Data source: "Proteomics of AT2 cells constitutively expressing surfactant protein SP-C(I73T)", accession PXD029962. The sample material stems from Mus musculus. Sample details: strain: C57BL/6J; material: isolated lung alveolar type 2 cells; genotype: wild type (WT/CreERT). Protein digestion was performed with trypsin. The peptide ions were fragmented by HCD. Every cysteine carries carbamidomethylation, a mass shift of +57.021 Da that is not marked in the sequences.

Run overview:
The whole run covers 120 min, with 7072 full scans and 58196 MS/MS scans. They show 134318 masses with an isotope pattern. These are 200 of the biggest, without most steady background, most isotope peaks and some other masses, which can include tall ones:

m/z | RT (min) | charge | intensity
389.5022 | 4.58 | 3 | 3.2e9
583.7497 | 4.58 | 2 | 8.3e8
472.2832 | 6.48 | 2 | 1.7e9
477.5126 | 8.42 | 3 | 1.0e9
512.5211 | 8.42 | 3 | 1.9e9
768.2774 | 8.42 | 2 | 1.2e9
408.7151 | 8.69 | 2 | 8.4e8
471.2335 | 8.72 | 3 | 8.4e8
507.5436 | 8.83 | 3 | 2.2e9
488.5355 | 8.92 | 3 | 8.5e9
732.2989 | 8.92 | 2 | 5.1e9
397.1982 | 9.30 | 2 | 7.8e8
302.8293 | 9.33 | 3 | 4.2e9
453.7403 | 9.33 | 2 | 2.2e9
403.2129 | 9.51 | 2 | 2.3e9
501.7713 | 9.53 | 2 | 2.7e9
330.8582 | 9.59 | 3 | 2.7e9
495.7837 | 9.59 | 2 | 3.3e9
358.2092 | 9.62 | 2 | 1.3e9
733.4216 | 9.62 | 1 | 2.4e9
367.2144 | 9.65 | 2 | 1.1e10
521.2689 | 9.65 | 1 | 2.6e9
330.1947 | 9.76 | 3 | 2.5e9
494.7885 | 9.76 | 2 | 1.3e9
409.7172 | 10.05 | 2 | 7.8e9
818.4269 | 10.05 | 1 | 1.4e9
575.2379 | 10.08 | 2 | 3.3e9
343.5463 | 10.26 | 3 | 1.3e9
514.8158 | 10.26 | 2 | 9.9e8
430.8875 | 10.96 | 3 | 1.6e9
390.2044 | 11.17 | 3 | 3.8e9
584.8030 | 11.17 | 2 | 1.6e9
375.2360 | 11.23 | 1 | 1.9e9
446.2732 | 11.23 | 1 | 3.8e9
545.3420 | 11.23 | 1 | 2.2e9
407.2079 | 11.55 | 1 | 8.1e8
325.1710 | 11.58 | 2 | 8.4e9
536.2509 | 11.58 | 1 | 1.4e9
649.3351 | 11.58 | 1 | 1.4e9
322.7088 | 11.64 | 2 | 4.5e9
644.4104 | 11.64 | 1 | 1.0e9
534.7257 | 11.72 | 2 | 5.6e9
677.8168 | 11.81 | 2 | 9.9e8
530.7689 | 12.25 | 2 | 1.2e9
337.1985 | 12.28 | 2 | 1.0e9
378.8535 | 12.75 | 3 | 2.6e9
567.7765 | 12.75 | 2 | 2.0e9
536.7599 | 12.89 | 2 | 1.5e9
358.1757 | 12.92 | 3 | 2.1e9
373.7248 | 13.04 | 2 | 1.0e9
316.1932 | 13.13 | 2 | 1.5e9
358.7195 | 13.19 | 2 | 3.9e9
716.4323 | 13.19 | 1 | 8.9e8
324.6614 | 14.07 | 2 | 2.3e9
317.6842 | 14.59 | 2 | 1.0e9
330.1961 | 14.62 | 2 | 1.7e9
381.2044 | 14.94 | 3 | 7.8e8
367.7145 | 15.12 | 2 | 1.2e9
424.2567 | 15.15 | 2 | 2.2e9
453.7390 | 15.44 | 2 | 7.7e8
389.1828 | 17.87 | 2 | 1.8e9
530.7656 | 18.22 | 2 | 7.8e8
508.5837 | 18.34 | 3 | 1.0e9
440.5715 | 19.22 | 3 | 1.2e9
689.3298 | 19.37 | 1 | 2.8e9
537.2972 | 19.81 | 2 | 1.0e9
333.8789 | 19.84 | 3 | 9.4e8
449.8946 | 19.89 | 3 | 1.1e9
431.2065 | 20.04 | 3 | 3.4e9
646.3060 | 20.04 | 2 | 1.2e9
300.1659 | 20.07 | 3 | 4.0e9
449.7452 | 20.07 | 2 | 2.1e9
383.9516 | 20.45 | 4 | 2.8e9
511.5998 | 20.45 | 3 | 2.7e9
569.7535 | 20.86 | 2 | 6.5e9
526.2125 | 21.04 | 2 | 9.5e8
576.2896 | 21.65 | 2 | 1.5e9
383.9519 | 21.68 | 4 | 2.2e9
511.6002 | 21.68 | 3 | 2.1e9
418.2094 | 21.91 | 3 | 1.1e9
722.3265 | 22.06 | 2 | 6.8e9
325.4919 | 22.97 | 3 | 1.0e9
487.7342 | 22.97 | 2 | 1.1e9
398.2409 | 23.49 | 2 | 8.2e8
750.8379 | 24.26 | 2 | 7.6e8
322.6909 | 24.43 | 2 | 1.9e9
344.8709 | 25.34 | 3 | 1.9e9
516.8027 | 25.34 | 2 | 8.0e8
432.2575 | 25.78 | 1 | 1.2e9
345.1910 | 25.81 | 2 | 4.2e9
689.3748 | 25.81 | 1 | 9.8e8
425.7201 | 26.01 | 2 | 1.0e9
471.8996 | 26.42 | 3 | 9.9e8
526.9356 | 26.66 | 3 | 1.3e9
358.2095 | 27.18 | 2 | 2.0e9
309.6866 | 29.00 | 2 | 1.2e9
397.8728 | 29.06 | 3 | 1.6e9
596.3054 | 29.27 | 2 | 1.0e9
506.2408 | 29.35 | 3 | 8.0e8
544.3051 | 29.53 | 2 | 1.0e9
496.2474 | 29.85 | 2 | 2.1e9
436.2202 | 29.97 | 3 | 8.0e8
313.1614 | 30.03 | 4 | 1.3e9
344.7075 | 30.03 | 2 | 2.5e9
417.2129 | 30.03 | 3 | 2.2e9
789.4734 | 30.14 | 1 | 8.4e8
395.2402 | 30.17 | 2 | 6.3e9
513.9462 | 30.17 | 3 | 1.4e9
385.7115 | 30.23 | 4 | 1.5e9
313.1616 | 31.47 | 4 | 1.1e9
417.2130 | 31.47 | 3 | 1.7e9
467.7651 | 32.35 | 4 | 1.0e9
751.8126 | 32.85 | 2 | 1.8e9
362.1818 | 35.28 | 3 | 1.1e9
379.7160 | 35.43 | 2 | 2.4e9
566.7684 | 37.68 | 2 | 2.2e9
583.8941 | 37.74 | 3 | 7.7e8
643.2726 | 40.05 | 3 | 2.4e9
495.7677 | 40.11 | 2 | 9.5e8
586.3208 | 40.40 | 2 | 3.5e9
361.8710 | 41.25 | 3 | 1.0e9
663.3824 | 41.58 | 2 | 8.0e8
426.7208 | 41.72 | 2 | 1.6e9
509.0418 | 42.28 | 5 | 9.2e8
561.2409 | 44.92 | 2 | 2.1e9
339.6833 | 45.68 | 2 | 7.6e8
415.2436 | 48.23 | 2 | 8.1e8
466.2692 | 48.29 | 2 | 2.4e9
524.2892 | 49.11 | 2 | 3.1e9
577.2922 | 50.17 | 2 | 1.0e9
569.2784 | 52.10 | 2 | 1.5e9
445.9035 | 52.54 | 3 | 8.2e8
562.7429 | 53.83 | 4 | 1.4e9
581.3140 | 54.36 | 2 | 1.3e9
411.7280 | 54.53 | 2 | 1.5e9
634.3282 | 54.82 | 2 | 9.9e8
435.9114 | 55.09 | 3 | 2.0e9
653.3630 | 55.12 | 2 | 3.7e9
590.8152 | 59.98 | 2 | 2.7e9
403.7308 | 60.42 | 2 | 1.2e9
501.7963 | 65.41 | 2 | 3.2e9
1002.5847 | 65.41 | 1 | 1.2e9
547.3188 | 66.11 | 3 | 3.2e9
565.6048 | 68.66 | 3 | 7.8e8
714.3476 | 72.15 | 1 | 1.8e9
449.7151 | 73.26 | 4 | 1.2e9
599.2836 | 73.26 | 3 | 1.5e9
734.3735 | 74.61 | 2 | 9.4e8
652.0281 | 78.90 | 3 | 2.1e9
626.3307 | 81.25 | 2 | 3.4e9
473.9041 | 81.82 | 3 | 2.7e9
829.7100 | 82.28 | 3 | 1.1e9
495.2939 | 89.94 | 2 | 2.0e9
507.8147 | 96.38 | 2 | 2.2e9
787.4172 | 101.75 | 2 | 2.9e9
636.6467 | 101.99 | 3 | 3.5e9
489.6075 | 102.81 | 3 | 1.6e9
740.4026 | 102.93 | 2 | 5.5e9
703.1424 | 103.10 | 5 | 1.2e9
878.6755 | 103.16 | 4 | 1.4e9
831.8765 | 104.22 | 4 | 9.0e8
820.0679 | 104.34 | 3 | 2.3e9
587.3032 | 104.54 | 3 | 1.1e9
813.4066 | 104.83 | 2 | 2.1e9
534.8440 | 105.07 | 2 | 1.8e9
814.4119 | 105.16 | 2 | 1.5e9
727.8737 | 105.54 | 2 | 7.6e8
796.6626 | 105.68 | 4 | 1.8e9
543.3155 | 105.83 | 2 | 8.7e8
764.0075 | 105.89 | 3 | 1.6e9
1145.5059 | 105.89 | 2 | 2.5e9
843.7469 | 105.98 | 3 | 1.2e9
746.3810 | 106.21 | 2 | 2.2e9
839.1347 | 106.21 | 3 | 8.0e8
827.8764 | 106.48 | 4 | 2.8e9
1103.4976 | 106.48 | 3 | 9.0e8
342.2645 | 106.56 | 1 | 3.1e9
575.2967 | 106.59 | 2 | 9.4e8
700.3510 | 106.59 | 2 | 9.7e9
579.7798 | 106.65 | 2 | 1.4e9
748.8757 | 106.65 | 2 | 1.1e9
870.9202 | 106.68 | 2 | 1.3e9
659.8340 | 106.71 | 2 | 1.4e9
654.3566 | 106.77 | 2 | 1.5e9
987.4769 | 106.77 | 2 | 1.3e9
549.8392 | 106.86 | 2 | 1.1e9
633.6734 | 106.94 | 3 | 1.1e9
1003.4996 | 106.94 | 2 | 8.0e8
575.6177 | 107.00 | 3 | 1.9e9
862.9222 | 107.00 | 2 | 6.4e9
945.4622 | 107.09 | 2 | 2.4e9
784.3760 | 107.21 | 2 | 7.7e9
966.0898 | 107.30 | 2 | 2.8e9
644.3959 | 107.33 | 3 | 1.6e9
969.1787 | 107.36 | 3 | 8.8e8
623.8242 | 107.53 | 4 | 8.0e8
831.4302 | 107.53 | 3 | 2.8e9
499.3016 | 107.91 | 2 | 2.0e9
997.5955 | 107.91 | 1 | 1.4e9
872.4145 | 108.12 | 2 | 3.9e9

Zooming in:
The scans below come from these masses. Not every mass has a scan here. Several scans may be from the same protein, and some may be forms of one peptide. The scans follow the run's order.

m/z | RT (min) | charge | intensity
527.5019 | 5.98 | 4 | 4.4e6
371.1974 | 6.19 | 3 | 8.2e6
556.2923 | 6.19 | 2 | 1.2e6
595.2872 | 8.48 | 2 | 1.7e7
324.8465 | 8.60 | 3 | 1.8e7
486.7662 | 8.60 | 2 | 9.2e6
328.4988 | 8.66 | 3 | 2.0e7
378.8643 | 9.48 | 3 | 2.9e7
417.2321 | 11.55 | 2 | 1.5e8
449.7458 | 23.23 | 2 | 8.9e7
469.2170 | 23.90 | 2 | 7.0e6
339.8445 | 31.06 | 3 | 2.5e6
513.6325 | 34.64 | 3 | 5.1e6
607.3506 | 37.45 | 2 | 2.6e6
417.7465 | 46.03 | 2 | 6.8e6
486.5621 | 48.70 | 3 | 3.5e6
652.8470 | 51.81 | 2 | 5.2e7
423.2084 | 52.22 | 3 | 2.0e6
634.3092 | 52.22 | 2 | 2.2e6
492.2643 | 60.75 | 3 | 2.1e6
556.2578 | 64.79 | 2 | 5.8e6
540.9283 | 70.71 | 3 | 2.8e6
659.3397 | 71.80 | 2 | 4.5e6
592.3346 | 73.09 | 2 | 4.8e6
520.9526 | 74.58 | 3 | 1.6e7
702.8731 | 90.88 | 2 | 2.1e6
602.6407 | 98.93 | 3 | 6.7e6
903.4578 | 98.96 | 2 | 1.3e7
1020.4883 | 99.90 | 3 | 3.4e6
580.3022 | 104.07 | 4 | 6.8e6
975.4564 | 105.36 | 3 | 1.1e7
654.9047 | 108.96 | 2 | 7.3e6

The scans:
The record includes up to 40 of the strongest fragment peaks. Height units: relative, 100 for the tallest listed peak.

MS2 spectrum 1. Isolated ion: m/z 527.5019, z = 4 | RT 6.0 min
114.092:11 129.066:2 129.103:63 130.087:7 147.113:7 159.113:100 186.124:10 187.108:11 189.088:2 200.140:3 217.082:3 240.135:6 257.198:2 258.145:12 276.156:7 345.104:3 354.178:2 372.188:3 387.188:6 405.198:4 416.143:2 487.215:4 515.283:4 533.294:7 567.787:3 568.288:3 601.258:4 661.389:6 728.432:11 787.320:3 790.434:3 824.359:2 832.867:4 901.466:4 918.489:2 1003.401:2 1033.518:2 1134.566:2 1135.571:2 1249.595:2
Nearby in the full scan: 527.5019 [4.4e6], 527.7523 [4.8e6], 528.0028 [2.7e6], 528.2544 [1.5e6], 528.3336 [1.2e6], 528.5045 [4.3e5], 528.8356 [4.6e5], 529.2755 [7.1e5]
Sequence: not identified

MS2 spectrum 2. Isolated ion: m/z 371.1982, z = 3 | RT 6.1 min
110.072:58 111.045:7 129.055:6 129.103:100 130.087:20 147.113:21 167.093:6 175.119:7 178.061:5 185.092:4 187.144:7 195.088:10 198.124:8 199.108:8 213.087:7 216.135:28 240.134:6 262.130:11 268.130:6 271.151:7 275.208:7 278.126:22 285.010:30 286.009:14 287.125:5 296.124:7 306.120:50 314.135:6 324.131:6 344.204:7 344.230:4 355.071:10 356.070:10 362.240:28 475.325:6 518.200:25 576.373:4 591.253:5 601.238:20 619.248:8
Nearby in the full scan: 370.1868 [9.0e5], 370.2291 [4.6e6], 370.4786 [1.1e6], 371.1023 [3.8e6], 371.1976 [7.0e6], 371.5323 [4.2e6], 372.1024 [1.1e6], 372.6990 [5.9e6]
Sequence: EGHPDTLSKK, 99%
Source protein: Protein S100-A9 (S100a9, P31725)
Fragment matches: 110.072 [imm H]; 129.103 [y_1-H2O]; 130.087 [y_1-NH3]; 147.113 [y_1]; 275.208 [y_2]; 296.124 [int PDT-H2O]; 306.120 [b_3-H2O]; 314.135 [int PDT]; 324.131 [b_3]; 344.230 [y_3-H2O]; 362.240 [y_3]; 475.325 [y_4]; 518.200 [b_5-H2O]; 576.373 [y_5]; 619.248 [b_6-H2O]

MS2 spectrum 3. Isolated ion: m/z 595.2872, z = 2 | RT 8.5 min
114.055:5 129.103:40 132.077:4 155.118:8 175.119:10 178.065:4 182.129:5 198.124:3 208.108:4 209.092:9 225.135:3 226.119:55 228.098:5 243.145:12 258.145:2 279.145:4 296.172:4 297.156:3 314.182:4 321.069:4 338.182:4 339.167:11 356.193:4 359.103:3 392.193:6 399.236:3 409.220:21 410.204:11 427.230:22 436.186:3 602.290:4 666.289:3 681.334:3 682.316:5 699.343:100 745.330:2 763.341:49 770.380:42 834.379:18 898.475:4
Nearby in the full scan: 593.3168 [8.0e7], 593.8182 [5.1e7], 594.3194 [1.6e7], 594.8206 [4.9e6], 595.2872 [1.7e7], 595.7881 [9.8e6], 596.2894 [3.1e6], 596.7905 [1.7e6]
Sequence: [Acetyl]-ANKAPSQM[Oxidation]ER, 99%
Source protein: Protein S100-A9 (S100a9, P31725)
Fragment matches: 114.055 [b_1]; 175.119 [y_1]; 228.098 [b_2]; 297.156 [b_6-H2O++]; 314.182 [int NKA]; 338.182 [b_3-H2O]; 339.167 [b_3-NH3]; 356.193 [b_3]; 399.236 [a_4]; 409.220 [b_4-H2O]; 410.204 [b_4-NH3]; 427.230 [b_4]; 602.290 [y_5-CH4SO]; 666.289 [y_5]; 699.343 [y_6-CH4SO]; 745.330 [y_6-H2O]; 763.341 [y_6]; 770.380 [y_7-CH4SO]; 834.379 [y_7]; 898.475 [y_8-CH4SO]

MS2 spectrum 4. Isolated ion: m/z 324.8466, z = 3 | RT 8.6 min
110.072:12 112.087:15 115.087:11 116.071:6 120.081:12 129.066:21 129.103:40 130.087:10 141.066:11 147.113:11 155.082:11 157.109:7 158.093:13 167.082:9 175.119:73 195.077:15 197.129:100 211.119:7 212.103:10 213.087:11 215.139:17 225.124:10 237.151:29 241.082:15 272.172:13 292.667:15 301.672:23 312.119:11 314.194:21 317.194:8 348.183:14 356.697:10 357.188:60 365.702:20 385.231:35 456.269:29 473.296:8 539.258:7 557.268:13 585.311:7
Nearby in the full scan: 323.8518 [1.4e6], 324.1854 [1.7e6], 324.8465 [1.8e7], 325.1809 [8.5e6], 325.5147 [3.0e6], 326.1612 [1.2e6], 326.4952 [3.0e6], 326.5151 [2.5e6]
Sequence: ELQEAARR, 99%
Source protein: Drebrin-like protein (Dbnl, Q62418)
Fragment matches: 112.087 [imm R-NH3]; 157.109 [y_1-H2O]; 158.093 [y_1-NH3]; 175.119 [y_1]; 215.139 [a_2]; 225.124 [b_2-H2O]; 237.151 [y_4++]; 292.667 [y_5-H2O++]; 301.672 [y_5++]; 314.194 [y_2-NH3]; 356.697 [y_6-H2O++]; 357.188 [y_6-NH3++]; 365.702 [y_6++]; 385.231 [y_3-NH3]; 456.269 [y_4-NH3]; 473.296 [y_4]; 585.311 [y_5-NH3]

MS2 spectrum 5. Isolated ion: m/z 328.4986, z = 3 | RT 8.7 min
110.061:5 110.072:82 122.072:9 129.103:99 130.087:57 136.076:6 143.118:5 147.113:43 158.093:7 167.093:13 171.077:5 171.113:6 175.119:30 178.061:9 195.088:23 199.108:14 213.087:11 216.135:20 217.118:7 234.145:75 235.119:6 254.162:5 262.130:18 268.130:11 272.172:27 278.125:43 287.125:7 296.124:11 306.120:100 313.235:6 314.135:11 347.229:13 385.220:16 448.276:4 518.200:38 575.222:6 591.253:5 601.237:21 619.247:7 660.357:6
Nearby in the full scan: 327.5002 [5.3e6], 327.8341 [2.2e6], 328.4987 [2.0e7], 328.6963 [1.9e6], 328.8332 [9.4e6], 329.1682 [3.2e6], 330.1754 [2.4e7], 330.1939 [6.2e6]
Compared with scan 2, this peptide measures about 128.10 Da lighter. Recurring here: that scan's y_1. Shifted by that mass: that scan's y_3 to 234.145 (y_2 here), y_4 to 347.229 (y_3 here), y_5 to 448.276 (y_4 here).
Sequence: EGHPDTLSK, 99%
Source protein: Protein S100-A9 (S100a9, P31725)
Fragment matches: 110.072 [imm H]; 129.103 [y_1-H2O]; 130.087 [y_1-NH3]; 147.113 [y_1]; 167.093 [int GH-CO]; 195.088 [int GH]; 213.087 [int PD]; 216.135 [y_2-H2O]; 217.118 [y_2-NH3]; 234.145 [y_2]; 235.119 [int HP]; 296.124 [int PDT-H2O]; 306.120 [b_3-H2O]; 314.135 [int PDT]; 347.229 [y_3]; 448.276 [y_4]; 518.200 [b_5-H2O]; 619.247 [b_6-H2O]; 660.357 [y_6]

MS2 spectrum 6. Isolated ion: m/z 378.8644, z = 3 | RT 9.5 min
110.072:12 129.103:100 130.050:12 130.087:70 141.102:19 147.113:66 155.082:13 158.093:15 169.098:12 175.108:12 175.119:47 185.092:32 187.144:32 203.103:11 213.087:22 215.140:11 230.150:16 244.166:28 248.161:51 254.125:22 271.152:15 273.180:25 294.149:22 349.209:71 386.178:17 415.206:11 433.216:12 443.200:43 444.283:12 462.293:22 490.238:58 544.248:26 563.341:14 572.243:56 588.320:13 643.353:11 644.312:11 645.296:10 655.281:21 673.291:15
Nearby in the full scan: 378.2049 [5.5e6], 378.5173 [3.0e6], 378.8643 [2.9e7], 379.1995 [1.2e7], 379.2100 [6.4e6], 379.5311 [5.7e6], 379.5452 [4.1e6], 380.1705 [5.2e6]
Sequence: NRDGETLTTK, 99%
Source protein: Adrenodoxin, mitochondrial (Fdx1, P46656)
Fragment matches: 129.103 [y_1-H2O]; 130.087 [y_1-NH3]; 147.113 [y_1]; 175.108 [y_3++]; 185.092 [int TT-H2O]; 187.144 [int TL-CO]; 203.103 [int TT]; 215.140 [int TL]; 230.150 [y_2-H2O]; 248.161 [y_2]; 254.125 [b_2-NH3]; 271.152 [b_2]; 349.209 [y_3]; 386.178 [b_3]; 415.206 [a_4]; 443.200 [b_4]; 444.283 [y_4-H2O]; 462.293 [y_4]; 544.248 [a_5]; 563.341 [y_5]; 572.243 [b_5]; 645.296 [a_6]; 655.281 [b_6-H2O]; 673.291 [b_6]

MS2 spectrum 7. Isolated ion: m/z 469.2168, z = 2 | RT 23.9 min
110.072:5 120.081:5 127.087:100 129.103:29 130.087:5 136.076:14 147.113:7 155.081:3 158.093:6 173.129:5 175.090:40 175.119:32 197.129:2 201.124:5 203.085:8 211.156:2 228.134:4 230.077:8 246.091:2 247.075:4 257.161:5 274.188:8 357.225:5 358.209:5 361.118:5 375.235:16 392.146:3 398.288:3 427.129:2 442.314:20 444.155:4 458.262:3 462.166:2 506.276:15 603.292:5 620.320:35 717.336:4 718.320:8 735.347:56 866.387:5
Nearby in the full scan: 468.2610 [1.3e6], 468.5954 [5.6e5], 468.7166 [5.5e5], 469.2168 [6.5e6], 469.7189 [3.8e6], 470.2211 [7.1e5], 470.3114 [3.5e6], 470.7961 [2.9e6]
Sequence: AMDNMTVR, 99%
Source protein: Adrenodoxin, mitochondrial (Fdx1, P46656)
Fragment matches: 158.093 [y_1-NH3]; 173.129 [int TV-CO]; 175.090 [a_2]; 175.119 [y_1]; 201.124 [int TV]; 203.085 [b_2]; 230.077 [int DN]; 246.091 [int NM]; 247.075 [int MD]; 257.161 [y_2-NH3]; 274.188 [y_2]; 357.225 [y_3-H2O]; 358.209 [y_3-NH3]; 361.118 [int MDN]; 375.235 [y_3]; 462.166 [int DNMT]; 506.276 [y_4]; 603.292 [y_5-NH3]; 620.320 [y_5]; 717.336 [y_6-H2O]; 718.320 [y_6-NH3]; 735.347 [y_6]; 866.387 [y_7]

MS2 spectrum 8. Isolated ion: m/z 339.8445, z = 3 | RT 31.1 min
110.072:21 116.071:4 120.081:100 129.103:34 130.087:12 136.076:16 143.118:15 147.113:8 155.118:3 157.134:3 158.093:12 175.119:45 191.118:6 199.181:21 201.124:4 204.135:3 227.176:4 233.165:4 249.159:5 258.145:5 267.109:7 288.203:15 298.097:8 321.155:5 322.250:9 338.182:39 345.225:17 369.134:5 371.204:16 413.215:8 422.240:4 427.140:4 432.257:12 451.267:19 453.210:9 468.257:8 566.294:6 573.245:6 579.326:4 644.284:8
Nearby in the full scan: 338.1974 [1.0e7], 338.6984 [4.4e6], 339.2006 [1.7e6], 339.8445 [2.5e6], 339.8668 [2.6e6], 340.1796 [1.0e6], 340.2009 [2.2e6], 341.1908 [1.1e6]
Sequence: LIFACHEK, 99%
Source protein: Protein S100-A9 (S100a9, P31725)
Fragment matches: 110.072 [imm H]; 120.081 [imm F]; 129.103 [y_1-H2O]; 130.087 [y_1-NH3]; 147.113 [y_1]; 199.181 [a_2]; 227.176 [b_2]; 258.145 [y_2-H2O]; 369.134 [int ACH]; 413.215 [y_3]; 427.140 [int CHE]; 573.245 [y_4]; 644.284 [y_5]

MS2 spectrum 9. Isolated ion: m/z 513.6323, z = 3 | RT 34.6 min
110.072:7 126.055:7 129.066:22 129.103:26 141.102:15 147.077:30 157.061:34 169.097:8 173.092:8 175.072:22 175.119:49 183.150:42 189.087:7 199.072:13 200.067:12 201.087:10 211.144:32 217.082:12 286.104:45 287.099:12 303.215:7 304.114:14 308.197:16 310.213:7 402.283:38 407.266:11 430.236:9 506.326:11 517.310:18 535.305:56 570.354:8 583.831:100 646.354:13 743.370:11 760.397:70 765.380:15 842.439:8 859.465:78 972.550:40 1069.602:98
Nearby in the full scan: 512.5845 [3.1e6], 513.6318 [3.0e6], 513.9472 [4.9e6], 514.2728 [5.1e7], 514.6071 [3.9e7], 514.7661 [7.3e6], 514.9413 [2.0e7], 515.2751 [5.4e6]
Sequence: unassigned

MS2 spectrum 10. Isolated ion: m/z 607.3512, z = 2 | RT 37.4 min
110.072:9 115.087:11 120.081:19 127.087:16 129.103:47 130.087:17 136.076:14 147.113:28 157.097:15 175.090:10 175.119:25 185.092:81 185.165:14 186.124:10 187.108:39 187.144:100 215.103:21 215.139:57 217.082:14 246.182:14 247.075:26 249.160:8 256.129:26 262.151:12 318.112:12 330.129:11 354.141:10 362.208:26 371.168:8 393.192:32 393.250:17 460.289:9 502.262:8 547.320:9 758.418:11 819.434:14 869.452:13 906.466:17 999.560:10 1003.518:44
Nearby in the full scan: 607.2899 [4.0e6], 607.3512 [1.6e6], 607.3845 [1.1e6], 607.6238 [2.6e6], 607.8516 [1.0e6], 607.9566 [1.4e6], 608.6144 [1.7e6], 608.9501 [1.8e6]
Sequence: TLLQQNQQLK, 90%
Source protein: Golgin subfamily A member 3 (Golga3, P55937)
Fragment matches: 129.103 [y_1-H2O]; 130.087 [y_1-NH3]; 147.113 [y_1]; 187.144 [a_2]; 215.139 [b_2]; 371.168 [int QQN]; 758.418 [y_6]; 869.452 [y_7-NH3]; 999.560 [y_8]

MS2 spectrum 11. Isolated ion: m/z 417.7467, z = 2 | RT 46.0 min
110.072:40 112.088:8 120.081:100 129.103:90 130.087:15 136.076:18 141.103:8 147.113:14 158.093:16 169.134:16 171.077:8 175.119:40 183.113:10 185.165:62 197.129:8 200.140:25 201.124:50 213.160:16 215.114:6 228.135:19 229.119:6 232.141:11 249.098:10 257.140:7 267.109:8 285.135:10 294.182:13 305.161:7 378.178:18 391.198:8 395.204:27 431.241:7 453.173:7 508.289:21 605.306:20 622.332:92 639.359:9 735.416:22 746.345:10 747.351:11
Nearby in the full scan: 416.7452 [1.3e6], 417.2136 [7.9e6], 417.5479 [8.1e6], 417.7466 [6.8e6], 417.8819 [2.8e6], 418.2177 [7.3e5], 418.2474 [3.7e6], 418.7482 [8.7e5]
Sequence: VLNIYGR, 99%
Source protein: Unconventional myosin-Id (Myo1d, Q5SYD0)
Fragment matches: 112.088 [imm R-NH3]; 136.076 [imm Y]; 158.093 [y_1-NH3]; 175.119 [y_1]; 185.165 [a_2]; 200.140 [int LN-CO]; 213.160 [b_2]; 215.114 [y_2-NH3]; 228.135 [int LN]; 232.141 [y_2]; 378.178 [y_3-NH3]; 391.198 [int NIY]; 395.204 [y_3]; 508.289 [y_4]; 605.306 [y_5-NH3]; 622.332 [y_5]; 735.416 [y_6]

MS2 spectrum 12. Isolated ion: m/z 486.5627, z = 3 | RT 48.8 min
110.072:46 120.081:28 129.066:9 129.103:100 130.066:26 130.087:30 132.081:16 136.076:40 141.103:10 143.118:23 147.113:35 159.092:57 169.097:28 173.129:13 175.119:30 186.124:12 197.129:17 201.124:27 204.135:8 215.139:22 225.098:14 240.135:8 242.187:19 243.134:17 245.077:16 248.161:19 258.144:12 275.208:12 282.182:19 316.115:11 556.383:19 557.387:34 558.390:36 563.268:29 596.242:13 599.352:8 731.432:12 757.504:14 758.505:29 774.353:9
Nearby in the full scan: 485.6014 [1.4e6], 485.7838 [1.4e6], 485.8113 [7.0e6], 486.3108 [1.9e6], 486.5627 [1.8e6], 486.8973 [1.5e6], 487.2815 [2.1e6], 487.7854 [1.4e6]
Sequence: HSAEGNWIDEATK, 90%
Source protein: Dynein axonemal light chain 1 (Dnal1, Q05A62)
Fragment matches: 110.072 [imm H]; 129.103 [y_1-H2O]; 130.087 [y_1-NH3]; 147.113 [y_1]; 159.092 [imm W]; 225.098 [b_2]; 248.161 [y_2]; 316.115 [int DEA]; 563.268 [y_5]; 596.242 [b_6]

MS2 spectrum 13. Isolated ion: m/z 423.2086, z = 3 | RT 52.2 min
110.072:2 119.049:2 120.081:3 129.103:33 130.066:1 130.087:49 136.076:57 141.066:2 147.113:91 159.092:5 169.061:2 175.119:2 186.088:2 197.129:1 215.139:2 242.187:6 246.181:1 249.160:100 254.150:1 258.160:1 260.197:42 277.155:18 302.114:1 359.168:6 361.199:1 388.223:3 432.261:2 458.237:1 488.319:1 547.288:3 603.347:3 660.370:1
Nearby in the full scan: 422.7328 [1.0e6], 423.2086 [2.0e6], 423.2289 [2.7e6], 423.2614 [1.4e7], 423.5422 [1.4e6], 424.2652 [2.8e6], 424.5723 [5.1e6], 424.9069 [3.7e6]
Sequence: RSDVSWNFEK, 90%
Source protein: Glutathione peroxidase 2 (Gpx2, Q9JHC0)
Fragment matches: 120.081 [imm F]; 129.103 [y_1-H2O]; 130.066 [y_2-NH3++]; 130.087 [y_1-NH3]; 147.113 [y_1]; 159.092 [imm W]; 359.168 [b_3]; 458.237 [b_4]

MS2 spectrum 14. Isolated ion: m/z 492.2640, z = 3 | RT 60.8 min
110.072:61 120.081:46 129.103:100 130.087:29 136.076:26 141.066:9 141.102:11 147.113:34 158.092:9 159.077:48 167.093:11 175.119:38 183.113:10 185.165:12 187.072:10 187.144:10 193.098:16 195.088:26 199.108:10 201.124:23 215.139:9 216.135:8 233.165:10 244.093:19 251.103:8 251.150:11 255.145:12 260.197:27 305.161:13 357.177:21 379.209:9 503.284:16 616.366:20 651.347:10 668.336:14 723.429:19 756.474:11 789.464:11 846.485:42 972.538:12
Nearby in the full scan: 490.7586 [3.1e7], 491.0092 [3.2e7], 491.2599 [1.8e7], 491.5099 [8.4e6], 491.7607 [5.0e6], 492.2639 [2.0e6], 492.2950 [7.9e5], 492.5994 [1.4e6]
Sequence: DATSKDQLINELK, 99%
Source protein: Golgin subfamily A member 3 (Golga3, P55937)
Fragment matches: 129.103 [y_1-H2O]; 130.087 [y_1-NH3]; 147.113 [y_1]; 159.077 [a_2]; 187.072 [b_2]; 260.197 [y_2]; 357.177 [int DQL]; 503.284 [y_4]; 616.366 [y_5]; 972.538 [y_8]

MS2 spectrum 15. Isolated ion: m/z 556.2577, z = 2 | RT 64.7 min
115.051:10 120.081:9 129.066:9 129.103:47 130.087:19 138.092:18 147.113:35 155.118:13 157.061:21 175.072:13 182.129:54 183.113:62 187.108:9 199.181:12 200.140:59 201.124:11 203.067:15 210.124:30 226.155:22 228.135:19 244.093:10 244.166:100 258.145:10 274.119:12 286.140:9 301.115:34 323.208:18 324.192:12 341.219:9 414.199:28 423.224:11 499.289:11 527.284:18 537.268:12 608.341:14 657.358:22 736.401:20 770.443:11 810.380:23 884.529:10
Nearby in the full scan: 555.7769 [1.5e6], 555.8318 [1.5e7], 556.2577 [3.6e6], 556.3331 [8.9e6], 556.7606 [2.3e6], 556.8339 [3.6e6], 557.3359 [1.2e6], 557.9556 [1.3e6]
Sequence: SDVSWNFEK, 99%
Source protein: Glutathione peroxidase 2 (Gpx2, Q9JHC0)
Fragment matches: 120.081 [imm F]; 129.103 [y_1-H2O]; 130.087 [y_1-NH3]; 147.113 [y_1]; 175.072 [a_2]; 203.067 [b_2]; 258.145 [y_2-H2O]; 423.224 [y_3]; 537.268 [y_4]; 810.380 [y_6]

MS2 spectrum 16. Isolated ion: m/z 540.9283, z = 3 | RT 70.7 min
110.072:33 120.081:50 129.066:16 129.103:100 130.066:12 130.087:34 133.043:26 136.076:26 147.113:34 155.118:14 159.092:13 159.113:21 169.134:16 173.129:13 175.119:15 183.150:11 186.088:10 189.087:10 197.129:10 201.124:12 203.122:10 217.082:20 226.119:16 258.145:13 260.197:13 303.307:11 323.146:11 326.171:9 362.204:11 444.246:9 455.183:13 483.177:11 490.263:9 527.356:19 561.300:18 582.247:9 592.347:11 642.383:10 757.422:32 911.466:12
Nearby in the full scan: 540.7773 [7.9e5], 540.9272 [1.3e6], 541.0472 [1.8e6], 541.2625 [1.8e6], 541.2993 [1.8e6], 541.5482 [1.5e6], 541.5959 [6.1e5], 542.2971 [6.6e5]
Sequence: GACANHVSTMANFLK, 90%
Source protein: Drebrin-like protein (Dbnl, Q62418)
Fragment matches: 110.072 [imm H]; 120.081 [imm F]; 129.066 [b_2]; 129.103 [y_1-H2O]; 130.087 [y_1-NH3]; 133.043 [imm C(cam)]; 147.113 [y_1]; 260.197 [y_2]; 323.146 [int ANH]; 483.177 [int CANH]; 592.347 [y_5]; 911.466 [y_8]

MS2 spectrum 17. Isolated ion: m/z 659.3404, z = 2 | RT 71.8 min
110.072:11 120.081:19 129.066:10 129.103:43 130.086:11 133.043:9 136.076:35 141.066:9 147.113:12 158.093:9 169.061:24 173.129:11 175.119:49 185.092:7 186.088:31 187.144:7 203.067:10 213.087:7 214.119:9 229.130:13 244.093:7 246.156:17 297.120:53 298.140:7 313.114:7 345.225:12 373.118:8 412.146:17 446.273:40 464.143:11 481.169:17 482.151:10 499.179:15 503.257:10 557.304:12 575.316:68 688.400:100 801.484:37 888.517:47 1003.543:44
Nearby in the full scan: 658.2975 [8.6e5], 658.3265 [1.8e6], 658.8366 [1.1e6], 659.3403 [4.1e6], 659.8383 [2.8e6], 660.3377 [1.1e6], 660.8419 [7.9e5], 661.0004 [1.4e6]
Sequence: EGQDSLLETVAR, 99%
Source protein: Pendrin (Slc26a4, Q9R155)
Fragment matches: 158.093 [y_1-NH3]; 169.061 [b_2-H2O]; 175.119 [y_1]; 186.088 [int GQ]; 203.067 [int DS]; 229.130 [y_2-NH3]; 244.093 [int QD]; 246.156 [y_2]; 297.120 [b_3-H2O]; 345.225 [y_3]; 412.146 [b_4-H2O]; 446.273 [y_4]; 499.179 [b_5-H2O]; 557.304 [y_5-H2O]; 575.316 [y_5]; 688.400 [y_6]; 801.484 [y_7]; 888.517 [y_8]; 1003.543 [y_9]

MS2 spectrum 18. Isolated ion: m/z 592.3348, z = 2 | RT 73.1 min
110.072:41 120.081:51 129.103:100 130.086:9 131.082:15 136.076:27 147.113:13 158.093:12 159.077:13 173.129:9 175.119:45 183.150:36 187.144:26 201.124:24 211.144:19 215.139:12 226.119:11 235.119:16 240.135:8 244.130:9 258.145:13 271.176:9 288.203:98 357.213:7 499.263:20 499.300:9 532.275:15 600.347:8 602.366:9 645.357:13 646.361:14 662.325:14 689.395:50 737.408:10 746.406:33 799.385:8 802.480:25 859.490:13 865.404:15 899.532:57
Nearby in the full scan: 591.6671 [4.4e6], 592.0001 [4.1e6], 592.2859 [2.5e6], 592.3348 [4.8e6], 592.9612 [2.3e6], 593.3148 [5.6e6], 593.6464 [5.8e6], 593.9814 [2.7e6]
Sequence: VSLFHTPNLR, 98%
Source protein: CDP-diacylglycerol--glycerol-3-phosphate 3-phosphatidyltransferase, mitochondrial (Pgs1, Q8BHF7)
Fragment matches: 110.072 [imm H]; 120.081 [imm F]; 158.093 [y_1-NH3]; 175.119 [y_1]; 271.176 [y_2-NH3]; 288.203 [y_2]; 499.300 [y_4]; 600.347 [y_5]; 737.408 [y_6]
Probably mixed in: KLDKTGDGVITIEDLR, 3+, precursor 591.67. Ions: 357.213 [b_3]; 532.275 [y_4]; 645.357 [y_5]; 746.406 [y_6]; 859.490 [y_7]

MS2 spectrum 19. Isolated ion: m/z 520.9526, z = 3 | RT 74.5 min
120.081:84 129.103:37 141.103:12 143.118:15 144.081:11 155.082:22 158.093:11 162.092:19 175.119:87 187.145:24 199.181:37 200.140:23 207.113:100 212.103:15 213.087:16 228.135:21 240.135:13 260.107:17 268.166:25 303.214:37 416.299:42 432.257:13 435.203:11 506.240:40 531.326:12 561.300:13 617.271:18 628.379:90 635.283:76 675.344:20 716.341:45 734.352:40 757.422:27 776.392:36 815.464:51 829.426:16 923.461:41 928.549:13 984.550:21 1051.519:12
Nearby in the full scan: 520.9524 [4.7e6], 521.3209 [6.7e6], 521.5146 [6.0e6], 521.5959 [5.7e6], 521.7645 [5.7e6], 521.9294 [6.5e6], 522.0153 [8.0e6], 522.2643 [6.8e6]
Sequence: SFQTINIEPDIKR, 99%
Source protein: Glutathione peroxidase 2 (Gpx2, Q9JHC0)
Fragment matches: 120.081 [imm F]; 158.093 [y_1-NH3]; 175.119 [y_1]; 200.140 [y_3-NH3++]; 207.113 [a_2]; 213.087 [int PD]; 228.135 [int IN]; 303.214 [y_2]; 416.299 [y_3]; 531.326 [y_4]; 628.379 [y_5]; 757.422 [y_6]; 984.550 [y_8]

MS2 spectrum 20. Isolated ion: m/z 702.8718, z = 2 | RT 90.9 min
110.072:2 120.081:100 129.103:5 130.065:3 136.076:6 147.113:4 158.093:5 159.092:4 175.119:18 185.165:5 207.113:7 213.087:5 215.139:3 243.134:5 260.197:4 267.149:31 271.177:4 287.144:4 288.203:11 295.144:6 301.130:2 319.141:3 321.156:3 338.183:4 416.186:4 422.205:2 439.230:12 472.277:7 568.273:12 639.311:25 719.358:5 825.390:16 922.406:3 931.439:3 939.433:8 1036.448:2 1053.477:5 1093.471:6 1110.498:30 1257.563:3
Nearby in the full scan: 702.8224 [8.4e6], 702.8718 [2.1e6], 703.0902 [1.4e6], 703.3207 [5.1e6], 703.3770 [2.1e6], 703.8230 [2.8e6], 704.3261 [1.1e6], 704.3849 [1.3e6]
Against scan 19, this peptide measures about 156.11 Da lighter. Moved by the same mass: scan 19's y_2 to 147.113 (y_1 here), y_3 to 260.197 (y_2 here), y_5 to 472.277 (y_4 here).
Sequence: SFQTINIEPDIK, 90%
Source protein: Glutathione peroxidase 2 (Gpx2, Q9JHC0)
Fragment matches: 120.081 [imm F]; 129.103 [y_1-H2O]; 147.113 [y_1]; 207.113 [a_2]; 260.197 [y_2]; 472.277 [y_4]
Probably mixed in: FFGNNWAETYR, 2+, precursor 702.82. Ions: 175.119 [y_1]; 295.144 [b_2]; 338.183 [y_2]; 439.230 [y_3]; 568.273 [y_4]; 639.311 [y_5]; 825.390 [y_6]; 939.433 [y_7]; 1053.477 [y_8]; 1110.498 [y_9]; 1257.563 [y_10]

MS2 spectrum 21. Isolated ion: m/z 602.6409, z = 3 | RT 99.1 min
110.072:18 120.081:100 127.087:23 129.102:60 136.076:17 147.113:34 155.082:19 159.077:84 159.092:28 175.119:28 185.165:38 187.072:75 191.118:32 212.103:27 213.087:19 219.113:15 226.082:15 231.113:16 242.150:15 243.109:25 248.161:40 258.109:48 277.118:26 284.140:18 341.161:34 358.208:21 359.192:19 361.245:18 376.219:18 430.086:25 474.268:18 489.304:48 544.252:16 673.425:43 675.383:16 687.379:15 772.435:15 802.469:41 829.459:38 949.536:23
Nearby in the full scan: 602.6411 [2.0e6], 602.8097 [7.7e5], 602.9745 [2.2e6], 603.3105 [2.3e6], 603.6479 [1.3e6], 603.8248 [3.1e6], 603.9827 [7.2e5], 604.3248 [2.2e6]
Sequence: QFASQANMVGPWIQTK, 90%
Source protein: Alpha-actinin-4 (Actn4, P57780)
Fragment matches: 120.081 [imm F]; 129.102 [y_1-H2O]; 147.113 [y_1]; 159.092 [imm W]; 248.161 [y_2]; 341.161 [int GPW]; 358.208 [y_3-H2O]; 359.192 [y_3-NH3]; 376.219 [y_3]; 489.304 [y_4]; 544.252 [b_5-H2O]; 675.383 [y_5]; 772.435 [y_6]; 829.459 [y_7]

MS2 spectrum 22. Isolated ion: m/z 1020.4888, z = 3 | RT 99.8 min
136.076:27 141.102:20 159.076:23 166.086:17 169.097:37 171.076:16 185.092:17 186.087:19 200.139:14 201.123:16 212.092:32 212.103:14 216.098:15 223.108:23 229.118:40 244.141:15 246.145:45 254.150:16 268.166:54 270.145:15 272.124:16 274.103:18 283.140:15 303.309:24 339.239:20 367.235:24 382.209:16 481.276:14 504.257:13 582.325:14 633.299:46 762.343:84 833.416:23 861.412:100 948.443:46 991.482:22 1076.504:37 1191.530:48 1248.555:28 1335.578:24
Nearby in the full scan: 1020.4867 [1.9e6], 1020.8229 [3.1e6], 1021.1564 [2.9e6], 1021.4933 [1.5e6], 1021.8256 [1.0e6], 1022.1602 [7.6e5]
Sequence: RSPYEEVSAGN[Deamidated]GSSSLSYTNPAVVTTSANL, 90%
Source protein: Mucin-1 (Muc1, Q02496)
Fragment matches: 136.076 [imm Y]; 141.102 [int PA-CO]; 159.076 [int SA]; 169.097 [int PA]; 185.092 [int SP]; 186.087 [int AN]; 201.123 [int SL]; 212.103 [int NP]; 216.098 [int TN]; 229.118 [y_2-NH3]; 244.141 [b_2]; 246.145 [y_2]; 268.166 [int PAV]; 283.140 [int NPA]; 367.235 [int PAVV]; 382.209 [int NPAV]; 504.257 [b_4]; 633.299 [b_5]; 762.343 [b_6]; 833.416 [a_7]; 861.412 [b_7]; 948.443 [b_8]; 1076.504 [b_10]; 1191.530 [b_11]; 1248.555 [b_12]; 1335.578 [b_13]

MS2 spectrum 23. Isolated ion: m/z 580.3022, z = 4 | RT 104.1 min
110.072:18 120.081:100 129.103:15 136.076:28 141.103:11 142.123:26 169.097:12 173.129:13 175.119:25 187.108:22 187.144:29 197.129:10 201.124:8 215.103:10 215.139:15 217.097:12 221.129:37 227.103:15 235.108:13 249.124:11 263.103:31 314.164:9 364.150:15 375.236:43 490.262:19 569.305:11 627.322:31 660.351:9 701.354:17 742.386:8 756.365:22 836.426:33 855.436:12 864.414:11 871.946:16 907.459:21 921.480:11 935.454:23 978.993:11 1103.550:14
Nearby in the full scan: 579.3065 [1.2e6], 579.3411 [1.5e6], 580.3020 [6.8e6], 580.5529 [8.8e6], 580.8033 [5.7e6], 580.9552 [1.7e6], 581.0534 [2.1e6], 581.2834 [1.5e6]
Sequence: ITFDVAPSRLDFTVEHDSLR, 99%
Source protein: BOS complex subunit NOMO1 (Nomo1, Q6GQT9)
Fragment matches: 110.072 [imm H]; 120.081 [imm F]; 141.103 [int AP-CO]; 169.097 [int AP]; 173.129 [int TV-CO]; 175.119 [y_1]; 187.108 [int DV-CO]; 187.144 [a_2]; 197.129 [b_2-H2O]; 201.124 [int TV]; 215.103 [int DV]; 215.139 [b_2]; 221.129 [int TF-CO]; 235.108 [int FD-CO]; 249.124 [int TF]; 263.103 [int FD]; 314.164 [y_5++]; 364.150 [int TFD]; 375.236 [y_3]; 490.262 [y_4]; 569.305 [int PSRLD]; 627.322 [y_5]; 756.365 [y_6]; 836.426 [y_14++]; 855.436 [y_7]; 871.946 [y_15++]; 921.480 [y_16++]; 978.993 [y_17++]; 1103.550 [y_9]

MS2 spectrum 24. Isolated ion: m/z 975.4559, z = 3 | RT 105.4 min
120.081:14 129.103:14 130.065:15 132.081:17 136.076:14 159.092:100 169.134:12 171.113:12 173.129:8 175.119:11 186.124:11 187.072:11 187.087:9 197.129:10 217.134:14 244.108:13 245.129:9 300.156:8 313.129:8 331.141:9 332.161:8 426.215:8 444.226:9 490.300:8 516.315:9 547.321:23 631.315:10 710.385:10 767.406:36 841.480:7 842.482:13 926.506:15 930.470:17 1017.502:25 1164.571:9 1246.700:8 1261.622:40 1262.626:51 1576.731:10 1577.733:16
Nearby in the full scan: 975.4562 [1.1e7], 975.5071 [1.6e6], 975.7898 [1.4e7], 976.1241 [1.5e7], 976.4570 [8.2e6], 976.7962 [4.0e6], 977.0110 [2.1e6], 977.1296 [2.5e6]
Sequence: IGWSLDSCSTQLGEEPFSYGYGGTGKK, 90%
Source protein: Heterogeneous nuclear ribonucleoprotein U-like protein 1 (Hnrnpul1, Q8VDM6)
Fragment matches: 120.081 [imm F]; 129.103 [y_1-H2O]; 136.076 [imm Y]; 159.092 [imm W]; 171.113 [b_2]; 186.124 [int GK]; 187.072 [int GE]; 217.134 [int PF-CO]; 244.108 [int GW]; 245.129 [int PF]; 300.156 [int LGE]; 313.129 [int GWS-H2O]; 331.141 [int GWS]; 332.161 [int PFS]; 426.215 [b_4-H2O]; 444.226 [b_4]; 490.300 [y_5]; 547.321 [y_6]; 631.315 [y_12++]; 710.385 [y_7]; 767.406 [y_8]; 930.470 [y_9]; 1017.502 [y_10]; 1164.571 [y_11]; 1261.622 [y_12]; 1262.626 [y_12 M+1]; 1576.731 [y_15]; 1577.733 [y_15 M+1]

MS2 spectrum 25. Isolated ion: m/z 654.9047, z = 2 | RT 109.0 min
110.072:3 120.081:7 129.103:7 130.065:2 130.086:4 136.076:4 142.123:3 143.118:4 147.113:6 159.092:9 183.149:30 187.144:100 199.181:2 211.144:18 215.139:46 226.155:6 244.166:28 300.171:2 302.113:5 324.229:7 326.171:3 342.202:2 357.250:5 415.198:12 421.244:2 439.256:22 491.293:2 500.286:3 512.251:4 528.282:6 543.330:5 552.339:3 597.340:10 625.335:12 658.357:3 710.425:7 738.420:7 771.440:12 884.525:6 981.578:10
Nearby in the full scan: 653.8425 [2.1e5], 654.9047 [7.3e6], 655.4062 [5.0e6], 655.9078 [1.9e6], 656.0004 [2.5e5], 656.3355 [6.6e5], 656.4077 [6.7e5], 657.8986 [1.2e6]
Sequence: TLLPILDWLPK, 99%
Source protein: Pendrin (Slc26a4, Q9R155)
Fragment matches: 129.103 [y_1-H2O]; 130.086 [y_1-NH3]; 147.113 [y_1]; 159.092 [imm W]; 183.149 [int LP-CO]; 187.144 [a_2]; 211.144 [int LP]; 215.139 [b_2]; 226.155 [y_2-H2O]; 244.166 [y_2]; 300.171 [int WL]; 302.113 [int DW]; 324.229 [int LLP]; 342.202 [int ILD]; 357.250 [y_3]; 415.198 [int LDW]; 439.256 [int PILD]; 491.293 [y_8++]; 512.251 [int DWLP]; 528.282 [int ILDW]; 543.330 [y_4]; 625.335 [int PILDW]; 658.357 [y_5]; 738.420 [int PILDWL]; 771.440 [y_6]; 884.525 [y_7]; 981.578 [y_8]

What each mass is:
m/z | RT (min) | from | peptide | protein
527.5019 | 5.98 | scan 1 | unknown | -
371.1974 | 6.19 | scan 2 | EGHPDTLSKK | S100a9
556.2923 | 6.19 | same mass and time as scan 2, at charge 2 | EGHPDTLSKK | S100a9
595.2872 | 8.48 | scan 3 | [Acetyl]-ANKAPSQM[Oxidation]ER | S100a9
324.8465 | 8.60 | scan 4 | ELQEAARR | Dbnl
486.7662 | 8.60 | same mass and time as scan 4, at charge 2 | ELQEAARR | Dbnl
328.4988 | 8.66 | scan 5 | EGHPDTLSK | S100a9
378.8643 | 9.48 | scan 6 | NRDGETLTTK | Fdx1
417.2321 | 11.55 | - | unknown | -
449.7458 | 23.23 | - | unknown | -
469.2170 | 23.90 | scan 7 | AMDNMTVR | Fdx1
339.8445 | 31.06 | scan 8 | LIFACHEK | S100a9
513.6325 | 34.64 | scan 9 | unknown | -
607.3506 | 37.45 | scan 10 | TLLQQNQQLK | Golga3
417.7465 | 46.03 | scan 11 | VLNIYGR | Myo1d
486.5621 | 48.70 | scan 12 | HSAEGNWIDEATK | Dnal1
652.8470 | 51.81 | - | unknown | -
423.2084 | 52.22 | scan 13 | RSDVSWNFEK | Gpx2
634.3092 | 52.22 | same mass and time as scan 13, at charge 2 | RSDVSWNFEK | Gpx2
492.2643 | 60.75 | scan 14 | DATSKDQLINELK | Golga3
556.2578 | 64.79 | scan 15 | SDVSWNFEK | Gpx2
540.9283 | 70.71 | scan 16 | GACANHVSTMANFLK | Dbnl
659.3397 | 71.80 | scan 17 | EGQDSLLETVAR | Slc26a4
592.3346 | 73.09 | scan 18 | VSLFHTPNLR | Pgs1
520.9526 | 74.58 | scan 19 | SFQTINIEPDIKR | Gpx2
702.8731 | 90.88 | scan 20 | SFQTINIEPDIK | Gpx2
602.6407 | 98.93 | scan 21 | QFASQANMVGPWIQTK | Actn4
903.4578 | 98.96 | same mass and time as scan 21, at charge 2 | QFASQANMVGPWIQTK | Actn4
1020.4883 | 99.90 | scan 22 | RSPYEEVSAGN[Deamidated]GSSSLSYTNPAVVTTSANL | Muc1
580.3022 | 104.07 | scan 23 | ITFDVAPSRLDFTVEHDSLR | Nomo1
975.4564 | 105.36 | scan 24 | IGWSLDSCSTQLGEEPFSYGYGGTGKK | Hnrnpul1
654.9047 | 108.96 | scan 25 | TLLPILDWLPK | Slc26a4

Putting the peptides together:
- Scans 2, 3, 5 and 8: 4 peptides of Protein S100-A9 (S100a9, P31725). These scans cover residues 2-11, 27-36 and 87-94 of its 113 residues.
- Scans 4 and 16: 2 peptides of Drebrin-like protein (Dbnl, Q62418). These scans cover residues 95-109 and 213-220 of its 436 residues.
- Scans 6 and 7: 2 peptides of Adrenodoxin, mitochondrial (Fdx1, P46656). These scans cover residues 77-86 and 163-170 of its 188 residues.
- Scans 10 and 14: 2 peptides of Golgin subfamily A member 3 (Golga3, P55937). These scans cover residues 854-866 and 1358-1367 of its 1487 residues.
- Scans 13, 15, 19 and 20: 4 peptides of Glutathione peroxidase 2 (Gpx2, Q9JHC0). These scans cover residues 147-156 and 172-184 of its 190 residues.
- Scans 17 and 25: 2 peptides of Pendrin (Slc26a4, Q9R155). These scans cover residues 67-77 and 737-748 of its 780 residues.